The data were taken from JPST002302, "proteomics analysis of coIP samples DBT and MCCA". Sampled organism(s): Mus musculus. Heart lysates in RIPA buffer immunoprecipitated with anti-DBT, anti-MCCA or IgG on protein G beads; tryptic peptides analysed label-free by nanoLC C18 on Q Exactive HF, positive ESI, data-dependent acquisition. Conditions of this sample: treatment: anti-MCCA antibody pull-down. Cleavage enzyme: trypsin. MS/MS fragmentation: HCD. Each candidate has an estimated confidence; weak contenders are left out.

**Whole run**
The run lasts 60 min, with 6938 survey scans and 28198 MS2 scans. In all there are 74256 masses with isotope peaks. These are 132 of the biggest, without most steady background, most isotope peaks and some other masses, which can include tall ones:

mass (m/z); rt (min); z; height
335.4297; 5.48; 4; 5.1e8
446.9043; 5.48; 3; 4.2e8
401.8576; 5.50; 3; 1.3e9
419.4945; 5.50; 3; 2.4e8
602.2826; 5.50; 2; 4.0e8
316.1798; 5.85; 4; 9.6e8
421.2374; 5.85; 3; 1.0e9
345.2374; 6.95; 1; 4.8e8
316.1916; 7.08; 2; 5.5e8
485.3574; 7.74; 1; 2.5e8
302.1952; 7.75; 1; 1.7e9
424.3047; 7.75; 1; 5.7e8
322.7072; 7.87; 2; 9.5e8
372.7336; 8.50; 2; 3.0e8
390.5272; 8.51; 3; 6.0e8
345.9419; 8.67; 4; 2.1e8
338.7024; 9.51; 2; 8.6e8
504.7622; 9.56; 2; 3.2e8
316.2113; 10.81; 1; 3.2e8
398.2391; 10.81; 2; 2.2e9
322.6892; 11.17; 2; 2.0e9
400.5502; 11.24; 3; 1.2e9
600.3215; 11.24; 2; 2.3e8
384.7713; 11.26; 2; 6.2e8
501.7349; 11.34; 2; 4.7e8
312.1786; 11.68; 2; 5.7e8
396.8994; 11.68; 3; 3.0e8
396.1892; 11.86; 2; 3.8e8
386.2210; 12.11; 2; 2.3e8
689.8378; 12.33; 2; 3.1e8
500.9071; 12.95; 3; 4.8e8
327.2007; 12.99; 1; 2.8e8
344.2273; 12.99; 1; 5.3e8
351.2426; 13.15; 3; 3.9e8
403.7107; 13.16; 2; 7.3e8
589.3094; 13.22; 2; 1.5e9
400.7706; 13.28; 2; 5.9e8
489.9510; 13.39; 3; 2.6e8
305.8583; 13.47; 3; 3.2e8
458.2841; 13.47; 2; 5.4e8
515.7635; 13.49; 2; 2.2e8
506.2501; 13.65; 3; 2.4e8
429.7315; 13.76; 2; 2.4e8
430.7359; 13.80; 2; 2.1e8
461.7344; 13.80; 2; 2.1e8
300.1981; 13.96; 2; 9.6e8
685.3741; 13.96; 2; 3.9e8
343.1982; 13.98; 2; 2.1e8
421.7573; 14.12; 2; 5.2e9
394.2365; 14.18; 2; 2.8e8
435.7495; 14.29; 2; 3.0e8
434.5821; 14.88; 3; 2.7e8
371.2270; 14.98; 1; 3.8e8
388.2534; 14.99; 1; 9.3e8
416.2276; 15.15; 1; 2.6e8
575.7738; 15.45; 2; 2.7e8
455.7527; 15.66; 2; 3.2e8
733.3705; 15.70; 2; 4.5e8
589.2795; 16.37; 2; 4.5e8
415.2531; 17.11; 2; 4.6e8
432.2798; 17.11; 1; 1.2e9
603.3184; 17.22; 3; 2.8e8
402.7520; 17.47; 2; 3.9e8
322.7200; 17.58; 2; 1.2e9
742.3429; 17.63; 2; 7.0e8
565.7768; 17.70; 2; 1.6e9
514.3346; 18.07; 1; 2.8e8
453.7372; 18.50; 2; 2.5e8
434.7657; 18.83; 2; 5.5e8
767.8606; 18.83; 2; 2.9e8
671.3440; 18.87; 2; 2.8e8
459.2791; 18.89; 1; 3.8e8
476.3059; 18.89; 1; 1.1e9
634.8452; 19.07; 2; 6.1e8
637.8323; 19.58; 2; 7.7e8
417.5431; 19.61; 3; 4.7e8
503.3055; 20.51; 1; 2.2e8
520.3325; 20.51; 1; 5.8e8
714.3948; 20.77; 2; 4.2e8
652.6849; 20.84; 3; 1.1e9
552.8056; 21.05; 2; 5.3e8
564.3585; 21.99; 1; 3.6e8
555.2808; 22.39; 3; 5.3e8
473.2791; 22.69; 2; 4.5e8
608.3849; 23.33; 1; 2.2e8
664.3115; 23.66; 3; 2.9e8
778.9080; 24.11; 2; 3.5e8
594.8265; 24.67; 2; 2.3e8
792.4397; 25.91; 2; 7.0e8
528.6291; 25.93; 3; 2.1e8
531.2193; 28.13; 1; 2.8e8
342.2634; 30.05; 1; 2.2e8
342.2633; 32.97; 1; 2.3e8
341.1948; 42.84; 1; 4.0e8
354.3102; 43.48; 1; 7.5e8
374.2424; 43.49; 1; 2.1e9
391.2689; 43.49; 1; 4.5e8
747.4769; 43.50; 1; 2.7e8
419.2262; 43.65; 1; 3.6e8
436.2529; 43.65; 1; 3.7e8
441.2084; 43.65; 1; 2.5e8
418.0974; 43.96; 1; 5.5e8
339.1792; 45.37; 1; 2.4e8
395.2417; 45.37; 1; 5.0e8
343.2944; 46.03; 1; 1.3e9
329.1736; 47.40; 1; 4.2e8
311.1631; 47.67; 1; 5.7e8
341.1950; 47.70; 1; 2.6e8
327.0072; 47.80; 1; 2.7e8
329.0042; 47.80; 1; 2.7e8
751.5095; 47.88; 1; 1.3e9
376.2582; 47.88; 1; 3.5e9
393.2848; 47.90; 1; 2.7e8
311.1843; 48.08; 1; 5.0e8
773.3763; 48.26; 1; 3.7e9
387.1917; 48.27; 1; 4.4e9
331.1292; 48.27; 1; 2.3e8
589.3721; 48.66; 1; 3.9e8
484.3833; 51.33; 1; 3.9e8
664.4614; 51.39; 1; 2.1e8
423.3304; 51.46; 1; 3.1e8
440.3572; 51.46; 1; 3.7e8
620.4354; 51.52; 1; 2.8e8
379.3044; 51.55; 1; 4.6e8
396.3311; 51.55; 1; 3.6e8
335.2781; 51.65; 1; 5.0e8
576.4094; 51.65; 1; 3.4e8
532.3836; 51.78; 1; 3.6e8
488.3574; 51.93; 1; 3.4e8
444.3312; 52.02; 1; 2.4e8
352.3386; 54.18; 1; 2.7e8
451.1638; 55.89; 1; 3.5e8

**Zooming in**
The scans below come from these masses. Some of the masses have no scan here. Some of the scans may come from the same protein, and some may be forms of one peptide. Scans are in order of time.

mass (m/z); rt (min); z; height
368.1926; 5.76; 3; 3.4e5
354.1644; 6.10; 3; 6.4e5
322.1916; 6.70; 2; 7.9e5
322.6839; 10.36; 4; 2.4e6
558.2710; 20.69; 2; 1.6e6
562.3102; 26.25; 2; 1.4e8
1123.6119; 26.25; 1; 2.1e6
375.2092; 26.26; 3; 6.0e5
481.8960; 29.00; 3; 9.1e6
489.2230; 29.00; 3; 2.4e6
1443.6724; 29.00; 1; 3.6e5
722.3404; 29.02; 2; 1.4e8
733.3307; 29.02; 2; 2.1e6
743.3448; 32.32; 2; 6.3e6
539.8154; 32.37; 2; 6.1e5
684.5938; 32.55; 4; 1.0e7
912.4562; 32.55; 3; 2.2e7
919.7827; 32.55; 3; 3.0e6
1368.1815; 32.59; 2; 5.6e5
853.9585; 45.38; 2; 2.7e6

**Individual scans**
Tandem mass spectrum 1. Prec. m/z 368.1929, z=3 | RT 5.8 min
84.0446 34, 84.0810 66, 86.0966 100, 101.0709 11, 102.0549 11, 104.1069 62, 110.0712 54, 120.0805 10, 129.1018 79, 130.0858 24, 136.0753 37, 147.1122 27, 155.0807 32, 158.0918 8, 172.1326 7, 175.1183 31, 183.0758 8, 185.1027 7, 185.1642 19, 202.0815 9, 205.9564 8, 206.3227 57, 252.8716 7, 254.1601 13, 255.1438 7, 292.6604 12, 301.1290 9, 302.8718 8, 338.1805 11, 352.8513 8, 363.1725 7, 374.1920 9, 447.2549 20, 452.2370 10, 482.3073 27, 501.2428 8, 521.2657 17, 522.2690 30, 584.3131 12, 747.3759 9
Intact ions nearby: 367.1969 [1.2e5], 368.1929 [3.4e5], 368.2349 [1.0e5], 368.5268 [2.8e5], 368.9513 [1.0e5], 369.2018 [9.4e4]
Best candidate: QAGVYHSNVK
Probability correct: 0.99
Not ruled out: none
Matched peaks:
84.0446 34 "imm. Q-NH3", 84.0810 66 "imm. K-NH3", 86.0966 100 "n/a", 101.0709 11 "a(1)", 102.0549 11 "n/a", 104.1069 62 "n/a", 110.0712 54 "imm. H", 120.0805 10 "n/a", 129.1018 79 "y(1)-H2O", 130.0858 24 "y(1)-NH3", 136.0753 37 "imm. Y", 147.1122 27 "y(1)", 155.0807 32 "n/a", 158.0918 8 "n/a", 172.1326 7 "n/a", 175.1183 31 "n/a", 183.0758 8 "b(2)-NH3", 185.1027 7 "n/a", 185.1642 19 "n/a", 202.0815 9 "n/a", 205.9564 8 "n/a", 206.3227 57 "n/a", 252.8716 7 "n/a", 254.1601 13 "n/a", 255.1438 7 "n/a", 292.6604 12 "y(5)++", 301.1290 9 "n/a", 302.8718 8 "n/a", 338.1805 11 "b(4)-H2O", 352.8513 8 "n/a", 363.1725 7 "b(7)-H2O++", 374.1920 9 "y(6)++", 447.2549 20 "y(4)", 452.2370 10 "y(8)++", 482.3073 27 "n/a", 501.2428 8 "b(5)-H2O", 521.2657 17 "n/a", 522.2690 30 "n/a", 584.3131 12 "y(5)", 747.3759 9 "y(6)"

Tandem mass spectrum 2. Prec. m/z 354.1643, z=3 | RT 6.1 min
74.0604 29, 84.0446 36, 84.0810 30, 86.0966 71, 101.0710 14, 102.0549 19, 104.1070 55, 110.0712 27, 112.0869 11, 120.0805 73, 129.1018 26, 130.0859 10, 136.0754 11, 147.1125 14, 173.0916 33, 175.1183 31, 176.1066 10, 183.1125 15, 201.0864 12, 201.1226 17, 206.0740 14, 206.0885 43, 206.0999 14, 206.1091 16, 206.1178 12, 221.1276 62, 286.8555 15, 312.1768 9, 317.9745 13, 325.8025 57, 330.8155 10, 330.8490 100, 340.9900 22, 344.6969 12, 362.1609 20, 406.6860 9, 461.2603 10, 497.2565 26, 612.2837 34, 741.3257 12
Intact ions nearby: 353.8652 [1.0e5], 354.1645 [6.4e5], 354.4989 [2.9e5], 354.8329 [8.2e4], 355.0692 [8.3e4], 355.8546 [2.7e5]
Best candidate: TFAEDGQHR
Probability correct: 0.99
Not ruled out: none
Matched peaks:
74.0604 29 "a(1)", 84.0446 36 "imm. E-H2O", 84.0810 30 "n/a", 86.0966 71 "n/a", 101.0710 14 "imm. Q", 102.0549 19 "imm. E", 104.1070 55 "n/a", 110.0712 27 "imm. H", 112.0869 11 "imm. R-NH3", 120.0805 73 "imm. F", 129.1018 26 "n/a", 130.0859 10 "n/a", 136.0754 11 "n/a", 147.1125 14 "n/a", 173.0916 33 "n/a", 175.1183 31 "y(1)", 176.1066 10 "n/a", 183.1125 15 "n/a", 201.0864 12 "n/a", 201.1226 17 "n/a", 206.0740 14 "n/a", 206.0885 43 "n/a", 206.0999 14 "n/a", 206.1091 16 "n/a", 206.1178 12 "n/a", 221.1276 62 "a(2)", 286.8555 15 "n/a", 312.1768 9 "y(2)", 317.9745 13 "n/a", 325.8025 57 "n/a", 330.8155 10 "n/a", 330.8490 100 "n/a", 340.9900 22 "n/a", 344.6969 12 "n/a", 362.1609 20 "y(6)-H2O++", 406.6860 9 "y(7)++", 461.2603 10 "n/a", 497.2565 26 "y(4)", 612.2837 34 "y(5)", 741.3257 12 "y(6)"

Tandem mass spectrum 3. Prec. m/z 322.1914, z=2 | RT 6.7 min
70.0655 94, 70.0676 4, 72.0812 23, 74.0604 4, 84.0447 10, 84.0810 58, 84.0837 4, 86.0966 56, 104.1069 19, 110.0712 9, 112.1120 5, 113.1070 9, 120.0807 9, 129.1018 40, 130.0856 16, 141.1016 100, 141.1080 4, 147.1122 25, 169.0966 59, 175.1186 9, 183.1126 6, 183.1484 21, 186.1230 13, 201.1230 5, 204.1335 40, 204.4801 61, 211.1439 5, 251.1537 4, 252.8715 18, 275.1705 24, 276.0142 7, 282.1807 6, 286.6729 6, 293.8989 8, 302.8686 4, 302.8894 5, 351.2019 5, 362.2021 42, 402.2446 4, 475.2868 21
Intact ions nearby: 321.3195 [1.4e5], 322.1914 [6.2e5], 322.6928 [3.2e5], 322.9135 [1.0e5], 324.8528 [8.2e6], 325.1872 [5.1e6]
Best candidate: (+26)-AALSAGK
Probability correct: 0.85
Not ruled out: none
Matched peaks:
70.0655 94 "a(1)", 70.0676 4 "n/a", 72.0812 23 "n/a", 74.0604 4 "n/a", 84.0447 10 "n/a", 84.0810 58 "imm. K-NH3", 84.0837 4 "n/a", 86.0966 56 "imm. L/I", 104.1069 19 "n/a", 110.0712 9 "n/a", 112.1120 5 "n/a", 113.1070 9 "n/a", 120.0807 9 "n/a", 129.1018 40 "y(1)-H2O", 130.0856 16 "y(1)-NH3", 141.1016 100 "a(2)", 141.1080 4 "n/a", 147.1122 25 "y(1)", 169.0966 59 "b(2)", 175.1186 9 "n/a", 183.1126 6 "int LS-H2O", 183.1484 21 "n/a", 186.1230 13 "y(2)-H2O", 201.1230 5 "int LS", 204.1335 40 "y(2)", 204.4801 61 "n/a", 211.1439 5 "n/a", 251.1537 4 "n/a", 252.8715 18 "n/a", 275.1705 24 "y(3)", 276.0142 7 "n/a", 282.1807 6 "b(3)", 286.6729 6 "n/a", 293.8989 8 "n/a", 302.8686 4 "n/a", 302.8894 5 "n/a", 351.2019 5 "b(4)-H2O", 362.2021 42 "y(4)", 402.2446 4 "n/a", 475.2868 21 "y(5)"

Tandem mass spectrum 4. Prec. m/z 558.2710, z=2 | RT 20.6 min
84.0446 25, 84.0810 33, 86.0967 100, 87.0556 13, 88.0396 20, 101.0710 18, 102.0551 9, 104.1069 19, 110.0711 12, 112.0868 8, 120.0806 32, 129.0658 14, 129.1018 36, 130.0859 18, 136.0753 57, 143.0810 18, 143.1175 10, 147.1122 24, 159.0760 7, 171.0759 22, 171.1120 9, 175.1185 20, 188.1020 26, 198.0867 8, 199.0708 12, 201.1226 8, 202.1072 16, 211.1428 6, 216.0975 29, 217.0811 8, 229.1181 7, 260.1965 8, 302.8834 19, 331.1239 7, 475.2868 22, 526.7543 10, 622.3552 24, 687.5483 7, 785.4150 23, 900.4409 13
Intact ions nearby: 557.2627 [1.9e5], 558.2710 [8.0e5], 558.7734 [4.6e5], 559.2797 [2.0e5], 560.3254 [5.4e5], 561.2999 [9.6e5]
Best candidate: NTDYFSQLK
Probability correct: 0.99
Not ruled out: none
Matched peaks:
84.0446 25 "imm. Q-NH3", 84.0810 33 "imm. K-NH3", 86.0967 100 "imm. L/I", 87.0556 13 "a(1)", 88.0396 20 "imm. D", 101.0710 18 "imm. Q", 102.0551 9 "n/a", 104.1069 19 "n/a", 110.0711 12 "n/a", 112.0868 8 "n/a", 120.0806 32 "imm. F", 129.0658 14 "n/a", 129.1018 36 "y(1)-H2O", 130.0859 18 "y(1)-NH3", 136.0753 57 "imm. Y", 143.0810 18 "n/a", 143.1175 10 "n/a", 147.1122 24 "y(1)", 159.0760 7 "n/a", 171.0759 22 "n/a", 171.1120 9 "n/a", 175.1185 20 "n/a", 188.1020 26 "a(2)", 198.0867 8 "b(2)-H2O", 199.0708 12 "b(2)-NH3", 201.1226 8 "n/a", 202.1072 16 "n/a", 211.1428 6 "n/a", 216.0975 29 "b(2)", 217.0811 8 "int TD", 229.1181 7 "n/a", 260.1965 8 "y(2)", 302.8834 19 "n/a", 331.1239 7 "b(3)", 475.2868 22 "y(4)", 526.7543 10 "n/a", 622.3552 24 "y(5)", 687.5483 7 "n/a", 785.4150 23 "y(6)", 900.4409 13 "y(7)"

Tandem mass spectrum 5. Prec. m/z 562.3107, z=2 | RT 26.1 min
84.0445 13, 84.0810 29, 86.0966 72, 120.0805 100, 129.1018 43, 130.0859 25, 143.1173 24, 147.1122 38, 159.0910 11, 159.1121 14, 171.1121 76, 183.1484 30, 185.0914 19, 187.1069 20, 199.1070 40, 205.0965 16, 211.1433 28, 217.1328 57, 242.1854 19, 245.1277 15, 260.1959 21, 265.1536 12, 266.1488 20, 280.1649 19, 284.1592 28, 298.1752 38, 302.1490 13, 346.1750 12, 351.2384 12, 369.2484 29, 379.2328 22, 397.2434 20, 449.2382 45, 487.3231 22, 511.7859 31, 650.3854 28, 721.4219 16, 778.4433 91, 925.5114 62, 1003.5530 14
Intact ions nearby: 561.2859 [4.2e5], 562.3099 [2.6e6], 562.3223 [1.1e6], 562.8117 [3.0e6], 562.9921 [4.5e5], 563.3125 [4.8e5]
Best candidate: TPFGAYGGLLK
Probability correct: 0.99
Not ruled out: none
Matched peaks:
84.0445 13 "n/a", 84.0810 29 "imm. K-NH3", 86.0966 72 "imm. L/I", 120.0805 100 "imm. F", 129.1018 43 "y(1)-H2O", 130.0859 25 "y(1)-NH3", 143.1173 24 "n/a", 147.1122 38 "y(1)", 159.0910 11 "n/a", 159.1121 14 "n/a", 171.1121 76 "a(2)", 183.1484 30 "n/a", 185.0914 19 "n/a", 187.1069 20 "n/a", 199.1070 40 "b(2)", 205.0965 16 "int FG", 211.1433 28 "n/a", 217.1328 57 "int PF-CO", 242.1854 19 "y(2)-H2O", 245.1277 15 "int PF", 260.1959 21 "y(2)", 265.1536 12 "n/a", 266.1488 20 "n/a", 280.1649 19 "n/a", 284.1592 28 "n/a", 298.1752 38 "n/a", 302.1490 13 "int PFG", 346.1750 12 "b(3)", 351.2384 12 "n/a", 369.2484 29 "n/a", 379.2328 22 "n/a", 397.2434 20 "n/a", 449.2382 45 "n/a", 487.3231 22 "y(5)", 511.7859 31 "y(10)++", 650.3854 28 "y(6)", 721.4219 16 "y(7)", 778.4433 91 "y(8)", 925.5114 62 "y(9)", 1003.5530 14 "n/a"

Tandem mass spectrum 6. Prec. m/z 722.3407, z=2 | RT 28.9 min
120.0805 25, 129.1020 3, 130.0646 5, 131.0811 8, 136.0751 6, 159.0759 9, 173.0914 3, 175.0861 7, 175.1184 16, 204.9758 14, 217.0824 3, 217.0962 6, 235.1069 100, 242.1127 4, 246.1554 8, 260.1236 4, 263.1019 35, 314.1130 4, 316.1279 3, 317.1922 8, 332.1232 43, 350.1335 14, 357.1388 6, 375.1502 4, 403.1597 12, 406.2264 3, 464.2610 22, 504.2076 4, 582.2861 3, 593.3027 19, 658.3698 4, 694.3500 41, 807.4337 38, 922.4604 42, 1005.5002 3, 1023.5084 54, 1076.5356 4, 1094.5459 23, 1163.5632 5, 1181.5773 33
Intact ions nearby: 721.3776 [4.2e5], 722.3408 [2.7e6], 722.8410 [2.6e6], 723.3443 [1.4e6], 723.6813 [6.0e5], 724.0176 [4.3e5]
Best candidate: DFSATDLTEFAAR
Probability correct: 0.99
Not ruled out: none
Matched peaks:
120.0805 25 "imm. F", 129.1020 3 "n/a", 130.0646 5 "n/a", 131.0811 8 "int SA-CO", 136.0751 6 "n/a", 159.0759 9 "int SA", 173.0914 3 "int AT", 175.0861 7 "n/a", 175.1184 16 "y(1)", 204.9758 14 "n/a", 217.0824 3 "int TD", 217.0962 6 "n/a", 235.1069 100 "a(2)", 242.1127 4 "int SAT-H2O", 246.1554 8 "y(2)", 260.1236 4 "int SAT", 263.1019 35 "b(2)", 314.1130 4 "n/a", 316.1279 3 "n/a", 317.1922 8 "y(3)", 332.1232 43 "b(3)-H2O", 350.1335 14 "b(3)", 357.1388 6 "n/a", 375.1502 4 "int SATD", 403.1597 12 "b(4)-H2O", 406.2264 3 "n/a", 464.2610 22 "y(4)", 504.2076 4 "b(5)-H2O", 582.2861 3 "y(11)-H2O++", 593.3027 19 "y(5)", 658.3698 4 "n/a", 694.3500 41 "y(6)", 807.4337 38 "y(7)", 922.4604 42 "y(8)", 1005.5002 3 "y(9)-H2O", 1023.5084 54 "y(9)", 1076.5356 4 "y(10)-H2O", 1094.5459 23 "y(10)", 1163.5632 5 "y(11)-H2O", 1181.5773 33 "y(11)"

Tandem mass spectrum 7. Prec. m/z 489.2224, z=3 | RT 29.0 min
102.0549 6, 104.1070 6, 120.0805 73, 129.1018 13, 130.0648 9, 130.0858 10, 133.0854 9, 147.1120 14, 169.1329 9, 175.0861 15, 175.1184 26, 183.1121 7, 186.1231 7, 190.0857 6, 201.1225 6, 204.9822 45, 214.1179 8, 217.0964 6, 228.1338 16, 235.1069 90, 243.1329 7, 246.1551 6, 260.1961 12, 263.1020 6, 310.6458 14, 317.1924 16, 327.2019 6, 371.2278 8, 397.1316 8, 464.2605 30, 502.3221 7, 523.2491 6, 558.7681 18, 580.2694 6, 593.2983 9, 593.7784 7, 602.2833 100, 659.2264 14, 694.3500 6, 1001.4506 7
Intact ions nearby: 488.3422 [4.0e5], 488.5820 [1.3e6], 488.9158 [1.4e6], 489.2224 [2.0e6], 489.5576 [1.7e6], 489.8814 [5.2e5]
Relative to scan 6, the neutral mass is about 21.98 Da heavier. The peaks in common include scan 6's b(2), y(1), y(2), y(3), y(4), y(5) and y(6).
Best candidate: DFSATDLTEFAAR with a sodium ion in place of a proton (+21.982 Da) (unlocalised)
Probability correct: 0.90
Not ruled out: none
Matched peaks:
102.0549 6 "imm. E", 104.1070 6 "n/a", 120.0805 73 "imm. F", 129.1018 13 "n/a", 130.0648 9 "n/a", 130.0858 10 "n/a", 133.0854 9 "n/a", 147.1120 14 "n/a", 169.1329 9 "n/a", 175.0861 15 "n/a", 175.1184 26 "y(1)", 183.1121 7 "n/a", 186.1231 7 "n/a", 190.0857 6 "n/a", 201.1225 6 "n/a", 204.9822 45 "n/a", 214.1179 8 "n/a", 217.0964 6 "n/a", 228.1338 16 "n/a", 235.1069 90 "a(2)", 243.1329 7 "n/a", 246.1551 6 "y(2)", 260.1961 12 "n/a", 263.1020 6 "b(2)", 310.6458 14 "n/a", 317.1924 16 "y(3)", 327.2019 6 "n/a", 371.2278 8 "n/a", 397.1316 8 "int SATD(na)", 464.2605 30 "y(4)", 502.3221 7 "n/a", 523.2491 6 "y(9)++", 558.7681 18 "y(10)++", 580.2694 6 "n/a", 593.2983 9 "y(5)", 593.7784 7 "n/a", 602.2833 100 "y(11)++", 659.2264 14 "b(6)", 694.3500 6 "y(6)", 1001.4506 7 "n/a"

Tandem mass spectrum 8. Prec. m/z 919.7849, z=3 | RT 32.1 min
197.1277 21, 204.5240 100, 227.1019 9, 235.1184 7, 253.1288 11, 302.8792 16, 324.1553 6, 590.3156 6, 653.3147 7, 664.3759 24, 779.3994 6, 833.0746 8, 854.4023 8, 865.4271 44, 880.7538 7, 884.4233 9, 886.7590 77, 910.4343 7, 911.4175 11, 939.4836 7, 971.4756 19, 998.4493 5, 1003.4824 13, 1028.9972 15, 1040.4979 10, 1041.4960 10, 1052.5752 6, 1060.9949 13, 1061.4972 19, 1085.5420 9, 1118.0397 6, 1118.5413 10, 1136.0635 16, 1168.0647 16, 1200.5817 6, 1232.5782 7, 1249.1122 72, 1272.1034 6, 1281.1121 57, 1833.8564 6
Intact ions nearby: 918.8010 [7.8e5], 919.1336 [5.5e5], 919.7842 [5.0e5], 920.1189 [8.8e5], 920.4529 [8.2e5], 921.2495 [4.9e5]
Best candidate: unassigned

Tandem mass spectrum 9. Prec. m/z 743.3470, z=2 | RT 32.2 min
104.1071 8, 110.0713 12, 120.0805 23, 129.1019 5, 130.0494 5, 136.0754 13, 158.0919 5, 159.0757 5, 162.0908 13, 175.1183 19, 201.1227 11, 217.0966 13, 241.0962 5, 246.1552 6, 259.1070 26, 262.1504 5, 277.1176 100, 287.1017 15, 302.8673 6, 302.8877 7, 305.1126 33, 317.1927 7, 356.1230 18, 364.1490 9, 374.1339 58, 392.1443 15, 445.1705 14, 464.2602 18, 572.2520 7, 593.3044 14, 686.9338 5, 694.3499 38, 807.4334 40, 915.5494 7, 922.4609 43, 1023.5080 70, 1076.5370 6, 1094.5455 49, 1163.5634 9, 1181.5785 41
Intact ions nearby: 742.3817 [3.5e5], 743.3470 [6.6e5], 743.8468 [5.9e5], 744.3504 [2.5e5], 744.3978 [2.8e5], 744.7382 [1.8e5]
Compared with scan 6, this peptide measures about 42.01 Da heavier. The peaks in common include scan 6's y(4), y(5), y(6), y(7), y(8), y(9), y(10) and y(11). Moved by the same mass: scan 6's b(2) to 305.1126, b(3) to 392.1443.
Best candidate: (ac)-DFSATDLTEFAAR
Probability correct: 0.80
Not ruled out: none
Matched peaks:
104.1071 8 "n/a", 110.0713 12 "n/a", 120.0805 23 "imm. F", 129.1019 5 "n/a", 130.0494 5 "a(1)", 136.0754 13 "n/a", 158.0919 5 "y(1)-NH3", 159.0757 5 "int SA", 162.0908 13 "n/a", 175.1183 19 "y(1)", 201.1227 11 "n/a", 217.0966 13 "n/a", 241.0962 5 "n/a", 246.1552 6 "y(2)", 259.1070 26 "n/a", 262.1504 5 "n/a", 277.1176 100 "a(2)", 287.1017 15 "b(2)-H2O", 302.8673 6 "n/a", 302.8877 7 "n/a", 305.1126 33 "b(2)", 317.1927 7 "y(3)", 356.1230 18 "n/a", 364.1490 9 "a(3)", 374.1339 58 "b(3)-H2O", 392.1443 15 "b(3)", 445.1705 14 "b(4)-H2O", 464.2602 18 "y(4)", 572.2520 7 "n/a", 593.3044 14 "y(5)", 686.9338 5 "n/a", 694.3499 38 "y(6)", 807.4334 40 "y(7)", 915.5494 7 "n/a", 922.4609 43 "y(8)", 1023.5080 70 "y(9)", 1076.5370 6 "y(10)-H2O", 1094.5455 49 "y(10)", 1163.5634 9 "y(11)-H2O", 1181.5785 41 "y(11)"

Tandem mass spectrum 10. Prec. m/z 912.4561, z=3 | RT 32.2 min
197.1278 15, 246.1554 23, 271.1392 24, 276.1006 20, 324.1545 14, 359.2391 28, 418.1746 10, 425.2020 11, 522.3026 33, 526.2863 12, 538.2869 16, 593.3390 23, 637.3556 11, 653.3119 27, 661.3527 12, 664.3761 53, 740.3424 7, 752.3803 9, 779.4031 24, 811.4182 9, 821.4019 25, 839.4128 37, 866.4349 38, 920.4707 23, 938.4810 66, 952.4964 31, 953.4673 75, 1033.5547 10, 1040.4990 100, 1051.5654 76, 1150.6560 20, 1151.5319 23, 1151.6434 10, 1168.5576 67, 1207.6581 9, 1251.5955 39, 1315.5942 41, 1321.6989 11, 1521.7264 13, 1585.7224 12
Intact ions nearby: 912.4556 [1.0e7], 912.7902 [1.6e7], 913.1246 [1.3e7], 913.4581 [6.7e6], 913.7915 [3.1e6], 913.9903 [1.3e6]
Best candidate: VPPETIDSVIVGNVM(ox)QSSSDAAYLAR
Probability correct: 0.98
Not ruled out: none
Matched peaks:
197.1278 15 "b(2)", 246.1554 23 "y(2)", 271.1392 24 "int VGN", 276.1006 20 "int M(ox)Q", 324.1545 14 "int PPE", 359.2391 28 "y(3)", 418.1746 10 "int GNVM(ox)", 425.2020 11 "int PPET", 522.3026 33 "y(4)", 526.2863 12 "n/a", 538.2869 16 "int PPETI", 593.3390 23 "y(5)", 637.3556 11 "b(6)", 653.3119 27 "int PPETID", 661.3527 12 "n/a", 664.3761 53 "y(6)", 740.3424 7 "n/a", 752.3803 9 "b(7)", 779.4031 24 "y(7)", 811.4182 9 "a(8)", 821.4019 25 "b(8)-H2O", 839.4128 37 "b(8)", 866.4349 38 "y(8)", 920.4707 23 "b(9)-H2O", 938.4810 66 "b(9)", 952.4964 31 "n/a", 953.4673 75 "y(9)", 1033.5547 10 "b(10)-H2O", 1040.4990 100 "y(10)", 1051.5654 76 "b(10)", 1150.6560 20 "n/a", 1151.5319 23 "y(11)-NH3", 1151.6434 10 "n/a", 1168.5576 67 "y(11)", 1207.6581 9 "b(12)", 1251.5955 39 "y(12)-CH4SO", 1315.5942 41 "y(12)", 1321.6989 11 "b(13)", 1521.7264 13 "y(15)-CH4SO", 1585.7224 12 "y(15)"

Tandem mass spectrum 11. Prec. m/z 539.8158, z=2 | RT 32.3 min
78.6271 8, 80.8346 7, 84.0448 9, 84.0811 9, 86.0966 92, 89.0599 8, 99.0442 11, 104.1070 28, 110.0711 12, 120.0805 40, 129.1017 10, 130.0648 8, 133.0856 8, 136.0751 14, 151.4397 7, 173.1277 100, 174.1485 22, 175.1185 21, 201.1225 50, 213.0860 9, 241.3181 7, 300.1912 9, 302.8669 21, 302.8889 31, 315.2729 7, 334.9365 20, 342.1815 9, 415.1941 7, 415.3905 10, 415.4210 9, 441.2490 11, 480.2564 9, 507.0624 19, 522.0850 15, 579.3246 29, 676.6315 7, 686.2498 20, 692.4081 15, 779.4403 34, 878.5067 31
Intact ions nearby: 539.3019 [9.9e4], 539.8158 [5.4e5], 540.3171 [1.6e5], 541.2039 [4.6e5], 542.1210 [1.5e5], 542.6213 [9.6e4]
Best candidate: SIVSIVFGTR
Probability correct: 0.99
Not ruled out: none
Matched peaks:
78.6271 8 "n/a", 80.8346 7 "n/a", 84.0448 9 "n/a", 84.0811 9 "n/a", 86.0966 92 "imm. L/I", 89.0599 8 "n/a", 99.0442 11 "n/a", 104.1070 28 "n/a", 110.0711 12 "n/a", 120.0805 40 "imm. F", 129.1017 10 "n/a", 130.0648 8 "n/a", 133.0856 8 "n/a", 136.0751 14 "n/a", 151.4397 7 "n/a", 173.1277 100 "a(2)", 174.1485 22 "n/a", 175.1185 21 "y(1)", 201.1225 50 "b(2)", 213.0860 9 "n/a", 241.3181 7 "n/a", 300.1912 9 "b(3)", 302.8669 21 "n/a", 302.8889 31 "n/a", 315.2729 7 "n/a", 334.9365 20 "n/a", 342.1815 9 "n/a", 415.1941 7 "n/a", 415.3905 10 "n/a", 415.4210 9 "n/a", 441.2490 11 "n/a", 480.2564 9 "y(4)", 507.0624 19 "n/a", 522.0850 15 "n/a", 579.3246 29 "y(5)", 676.6315 7 "n/a", 686.2498 20 "n/a", 692.4081 15 "y(6)", 779.4403 34 "y(7)", 878.5067 31 "y(8)"

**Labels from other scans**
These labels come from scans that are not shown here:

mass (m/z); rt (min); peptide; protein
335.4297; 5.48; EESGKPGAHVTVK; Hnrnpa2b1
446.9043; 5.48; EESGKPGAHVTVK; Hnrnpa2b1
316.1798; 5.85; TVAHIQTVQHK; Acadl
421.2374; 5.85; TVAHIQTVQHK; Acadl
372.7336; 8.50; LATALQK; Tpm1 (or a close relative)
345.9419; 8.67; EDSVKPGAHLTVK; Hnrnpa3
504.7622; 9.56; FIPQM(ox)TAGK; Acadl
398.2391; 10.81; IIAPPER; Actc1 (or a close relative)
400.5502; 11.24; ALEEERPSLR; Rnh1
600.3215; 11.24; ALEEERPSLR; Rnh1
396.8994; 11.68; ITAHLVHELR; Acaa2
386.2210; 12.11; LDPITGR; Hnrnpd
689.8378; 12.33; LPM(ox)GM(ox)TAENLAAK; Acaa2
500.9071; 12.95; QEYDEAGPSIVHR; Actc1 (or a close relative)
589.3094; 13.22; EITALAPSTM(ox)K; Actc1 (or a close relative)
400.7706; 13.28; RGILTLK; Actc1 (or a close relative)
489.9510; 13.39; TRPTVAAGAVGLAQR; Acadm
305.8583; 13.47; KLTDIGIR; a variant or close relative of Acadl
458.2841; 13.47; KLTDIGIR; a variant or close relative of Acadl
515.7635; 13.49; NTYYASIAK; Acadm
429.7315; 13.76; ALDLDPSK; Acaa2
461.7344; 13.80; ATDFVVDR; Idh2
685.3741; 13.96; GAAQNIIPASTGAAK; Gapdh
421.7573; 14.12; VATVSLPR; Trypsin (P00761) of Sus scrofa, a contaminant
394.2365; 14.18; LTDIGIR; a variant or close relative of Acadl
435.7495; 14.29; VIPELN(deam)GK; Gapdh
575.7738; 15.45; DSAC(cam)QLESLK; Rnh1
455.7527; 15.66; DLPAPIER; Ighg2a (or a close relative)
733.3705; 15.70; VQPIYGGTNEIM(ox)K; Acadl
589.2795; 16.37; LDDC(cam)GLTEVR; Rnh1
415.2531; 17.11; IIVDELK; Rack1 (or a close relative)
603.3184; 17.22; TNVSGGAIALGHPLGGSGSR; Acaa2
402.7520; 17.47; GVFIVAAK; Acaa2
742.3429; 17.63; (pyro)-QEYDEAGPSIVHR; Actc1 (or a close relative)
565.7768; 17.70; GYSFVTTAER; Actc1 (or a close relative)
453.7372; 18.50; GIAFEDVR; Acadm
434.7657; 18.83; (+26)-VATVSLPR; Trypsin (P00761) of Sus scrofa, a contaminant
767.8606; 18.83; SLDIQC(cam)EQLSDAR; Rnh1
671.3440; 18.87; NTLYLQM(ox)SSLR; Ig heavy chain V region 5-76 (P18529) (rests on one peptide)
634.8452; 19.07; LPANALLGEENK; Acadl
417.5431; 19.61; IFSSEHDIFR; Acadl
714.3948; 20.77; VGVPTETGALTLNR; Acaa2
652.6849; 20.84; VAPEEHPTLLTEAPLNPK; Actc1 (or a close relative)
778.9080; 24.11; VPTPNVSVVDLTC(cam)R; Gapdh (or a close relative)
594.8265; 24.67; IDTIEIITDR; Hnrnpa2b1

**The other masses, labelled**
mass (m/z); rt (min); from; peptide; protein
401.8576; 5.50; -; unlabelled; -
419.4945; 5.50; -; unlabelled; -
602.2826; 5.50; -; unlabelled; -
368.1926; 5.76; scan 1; QAGVYHSNVK; Nt5c3a (or a close relative)
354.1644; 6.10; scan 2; TFAEDGQHR; Tefm
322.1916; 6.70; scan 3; (+26)-AALSAGK; Acaa2 (or a close relative)
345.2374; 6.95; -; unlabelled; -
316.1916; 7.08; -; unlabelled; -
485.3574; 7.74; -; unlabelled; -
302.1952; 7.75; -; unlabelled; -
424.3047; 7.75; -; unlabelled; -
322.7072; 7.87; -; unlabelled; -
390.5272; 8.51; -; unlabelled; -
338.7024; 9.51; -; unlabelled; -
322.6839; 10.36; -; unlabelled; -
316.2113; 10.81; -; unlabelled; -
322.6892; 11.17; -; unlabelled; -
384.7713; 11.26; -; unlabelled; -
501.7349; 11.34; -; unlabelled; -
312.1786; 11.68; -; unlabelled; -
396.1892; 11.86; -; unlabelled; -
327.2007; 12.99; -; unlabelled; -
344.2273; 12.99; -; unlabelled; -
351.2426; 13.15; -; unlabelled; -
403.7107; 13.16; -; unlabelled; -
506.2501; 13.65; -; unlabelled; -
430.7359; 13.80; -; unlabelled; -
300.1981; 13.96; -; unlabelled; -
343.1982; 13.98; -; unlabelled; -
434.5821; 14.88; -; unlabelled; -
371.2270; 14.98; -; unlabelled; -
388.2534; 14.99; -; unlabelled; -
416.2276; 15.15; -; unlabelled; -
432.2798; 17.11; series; probably a PEG-type polymer or detergent, in a series 44.026 Da apart in neutral mass; -
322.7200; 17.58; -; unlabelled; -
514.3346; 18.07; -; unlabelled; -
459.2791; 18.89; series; probably a PEG-type polymer or detergent, in a series 44.026 Da apart in neutral mass; -
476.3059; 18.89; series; probably a PEG-type polymer or detergent, in a series 44.026 Da apart in neutral mass; -
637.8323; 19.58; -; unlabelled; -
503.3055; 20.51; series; probably a PEG-type polymer or detergent, in a series 44.026 Da apart in neutral mass; -
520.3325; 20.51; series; probably a PEG-type polymer or detergent, in a series 44.026 Da apart in neutral mass; -
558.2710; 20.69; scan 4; NTDYFSQLK; Nt5c3a (or a close relative)
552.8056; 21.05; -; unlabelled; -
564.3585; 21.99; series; probably a PEG-type polymer or detergent, in a series 44.026 Da apart in neutral mass; -
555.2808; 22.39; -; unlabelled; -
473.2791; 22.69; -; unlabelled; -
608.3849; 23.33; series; probably a PEG-type polymer or detergent, in a series 44.026 Da apart in neutral mass; -
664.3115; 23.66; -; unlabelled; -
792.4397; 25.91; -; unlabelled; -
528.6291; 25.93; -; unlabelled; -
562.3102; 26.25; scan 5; TPFGAYGGLLK; Acaa2
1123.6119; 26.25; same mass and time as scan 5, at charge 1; TPFGAYGGLLK; Acaa2
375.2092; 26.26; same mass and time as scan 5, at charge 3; TPFGAYGGLLK; Acaa2
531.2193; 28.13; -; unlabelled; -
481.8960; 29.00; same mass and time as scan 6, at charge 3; DFSATDLTEFAAR; Acaa2
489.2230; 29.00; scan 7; DFSATDLTEFAAR and a sodium ion in place of a proton (+21.982 Da), position not fixed by the fragments; Acaa2
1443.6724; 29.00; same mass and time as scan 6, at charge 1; DFSATDLTEFAAR; Acaa2
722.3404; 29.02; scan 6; DFSATDLTEFAAR; Acaa2
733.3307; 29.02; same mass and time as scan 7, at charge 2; DFSATDLTEFAAR with a sodium ion in place of a proton (+21.982 Da) (unlocalised); Acaa2
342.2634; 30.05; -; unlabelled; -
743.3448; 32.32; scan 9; (ac)-DFSATDLTEFAAR (uncertain); Acaa2, if the peptide is right
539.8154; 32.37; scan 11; SIVSIVFGTR; Tefm
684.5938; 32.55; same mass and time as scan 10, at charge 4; VPPETIDSVIVGNVM(ox)QSSSDAAYLAR; Acaa2
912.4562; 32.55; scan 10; VPPETIDSVIVGNVM(ox)QSSSDAAYLAR; Acaa2
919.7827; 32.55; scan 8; unlabelled; -
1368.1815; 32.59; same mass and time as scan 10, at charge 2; VPPETIDSVIVGNVM(ox)QSSSDAAYLAR; Acaa2
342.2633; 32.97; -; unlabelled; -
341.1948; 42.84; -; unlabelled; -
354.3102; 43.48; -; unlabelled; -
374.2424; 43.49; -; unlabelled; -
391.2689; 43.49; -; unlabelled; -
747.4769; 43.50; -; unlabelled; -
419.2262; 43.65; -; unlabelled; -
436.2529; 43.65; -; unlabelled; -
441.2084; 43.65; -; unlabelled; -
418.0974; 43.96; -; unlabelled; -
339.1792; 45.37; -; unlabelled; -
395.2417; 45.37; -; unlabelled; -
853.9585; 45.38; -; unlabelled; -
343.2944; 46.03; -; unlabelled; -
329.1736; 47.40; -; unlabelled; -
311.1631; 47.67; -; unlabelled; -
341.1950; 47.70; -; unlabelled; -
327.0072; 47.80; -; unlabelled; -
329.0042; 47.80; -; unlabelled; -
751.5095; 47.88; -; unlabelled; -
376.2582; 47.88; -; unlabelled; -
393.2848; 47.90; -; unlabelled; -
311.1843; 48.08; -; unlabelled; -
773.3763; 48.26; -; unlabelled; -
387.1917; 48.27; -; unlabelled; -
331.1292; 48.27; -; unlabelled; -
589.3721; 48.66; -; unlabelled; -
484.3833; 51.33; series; probably a PEG-type polymer or detergent, in a series 44.026 Da apart in neutral mass; -
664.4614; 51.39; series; probably a PEG-type polymer or detergent, in a series 44.026 Da apart in neutral mass; -
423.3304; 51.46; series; probably a PEG-type polymer or detergent, in a series 44.026 Da apart in neutral mass; -
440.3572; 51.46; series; probably a PEG-type polymer or detergent, in a series 44.026 Da apart in neutral mass; -
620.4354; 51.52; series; probably a PEG-type polymer or detergent, in a series 44.026 Da apart in neutral mass; -
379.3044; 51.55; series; probably a PEG-type polymer or detergent, in a series 44.026 Da apart in neutral mass; -
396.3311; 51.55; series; probably a PEG-type polymer or detergent, in a series 44.026 Da apart in neutral mass; -
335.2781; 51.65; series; probably a PEG-type polymer or detergent, in a series 44.026 Da apart in neutral mass; -
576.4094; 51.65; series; probably a PEG-type polymer or detergent, in a series 44.026 Da apart in neutral mass; -
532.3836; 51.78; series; probably a PEG-type polymer or detergent, in a series 44.026 Da apart in neutral mass; -
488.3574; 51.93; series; probably a PEG-type polymer or detergent, in a series 44.026 Da apart in neutral mass; -
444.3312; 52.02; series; probably a PEG-type polymer or detergent, in a series 44.026 Da apart in neutral mass; -
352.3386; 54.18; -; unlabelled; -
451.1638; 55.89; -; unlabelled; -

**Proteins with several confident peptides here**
- Scans 1 and 4: 2 peptides of Isoform 1 of Cytosolic 5'-nucleotidase 3A (Nt5c3a, Q9D020-1). These scans cover residues 177-186 and 220-228 of its 297 residues. Each could also come from a close relative.
- Scans 2 and 11: 2 peptides of Transcription elongation factor, mitochondrial (Tefm, Q5SSK3). These scans cover residues 171-180 and 266-274 of its 364 residues.
- Scans 3, 5, 6, 7 and 10: 4 peptides of 3-ketoacyl-CoA thiolase, mitochondrial (Acaa2, Q8BWT1). These scans cover residues 15-71 of its 397 residues. 1 of the peptides could also come from a close relative. Scan 9 may belong here too.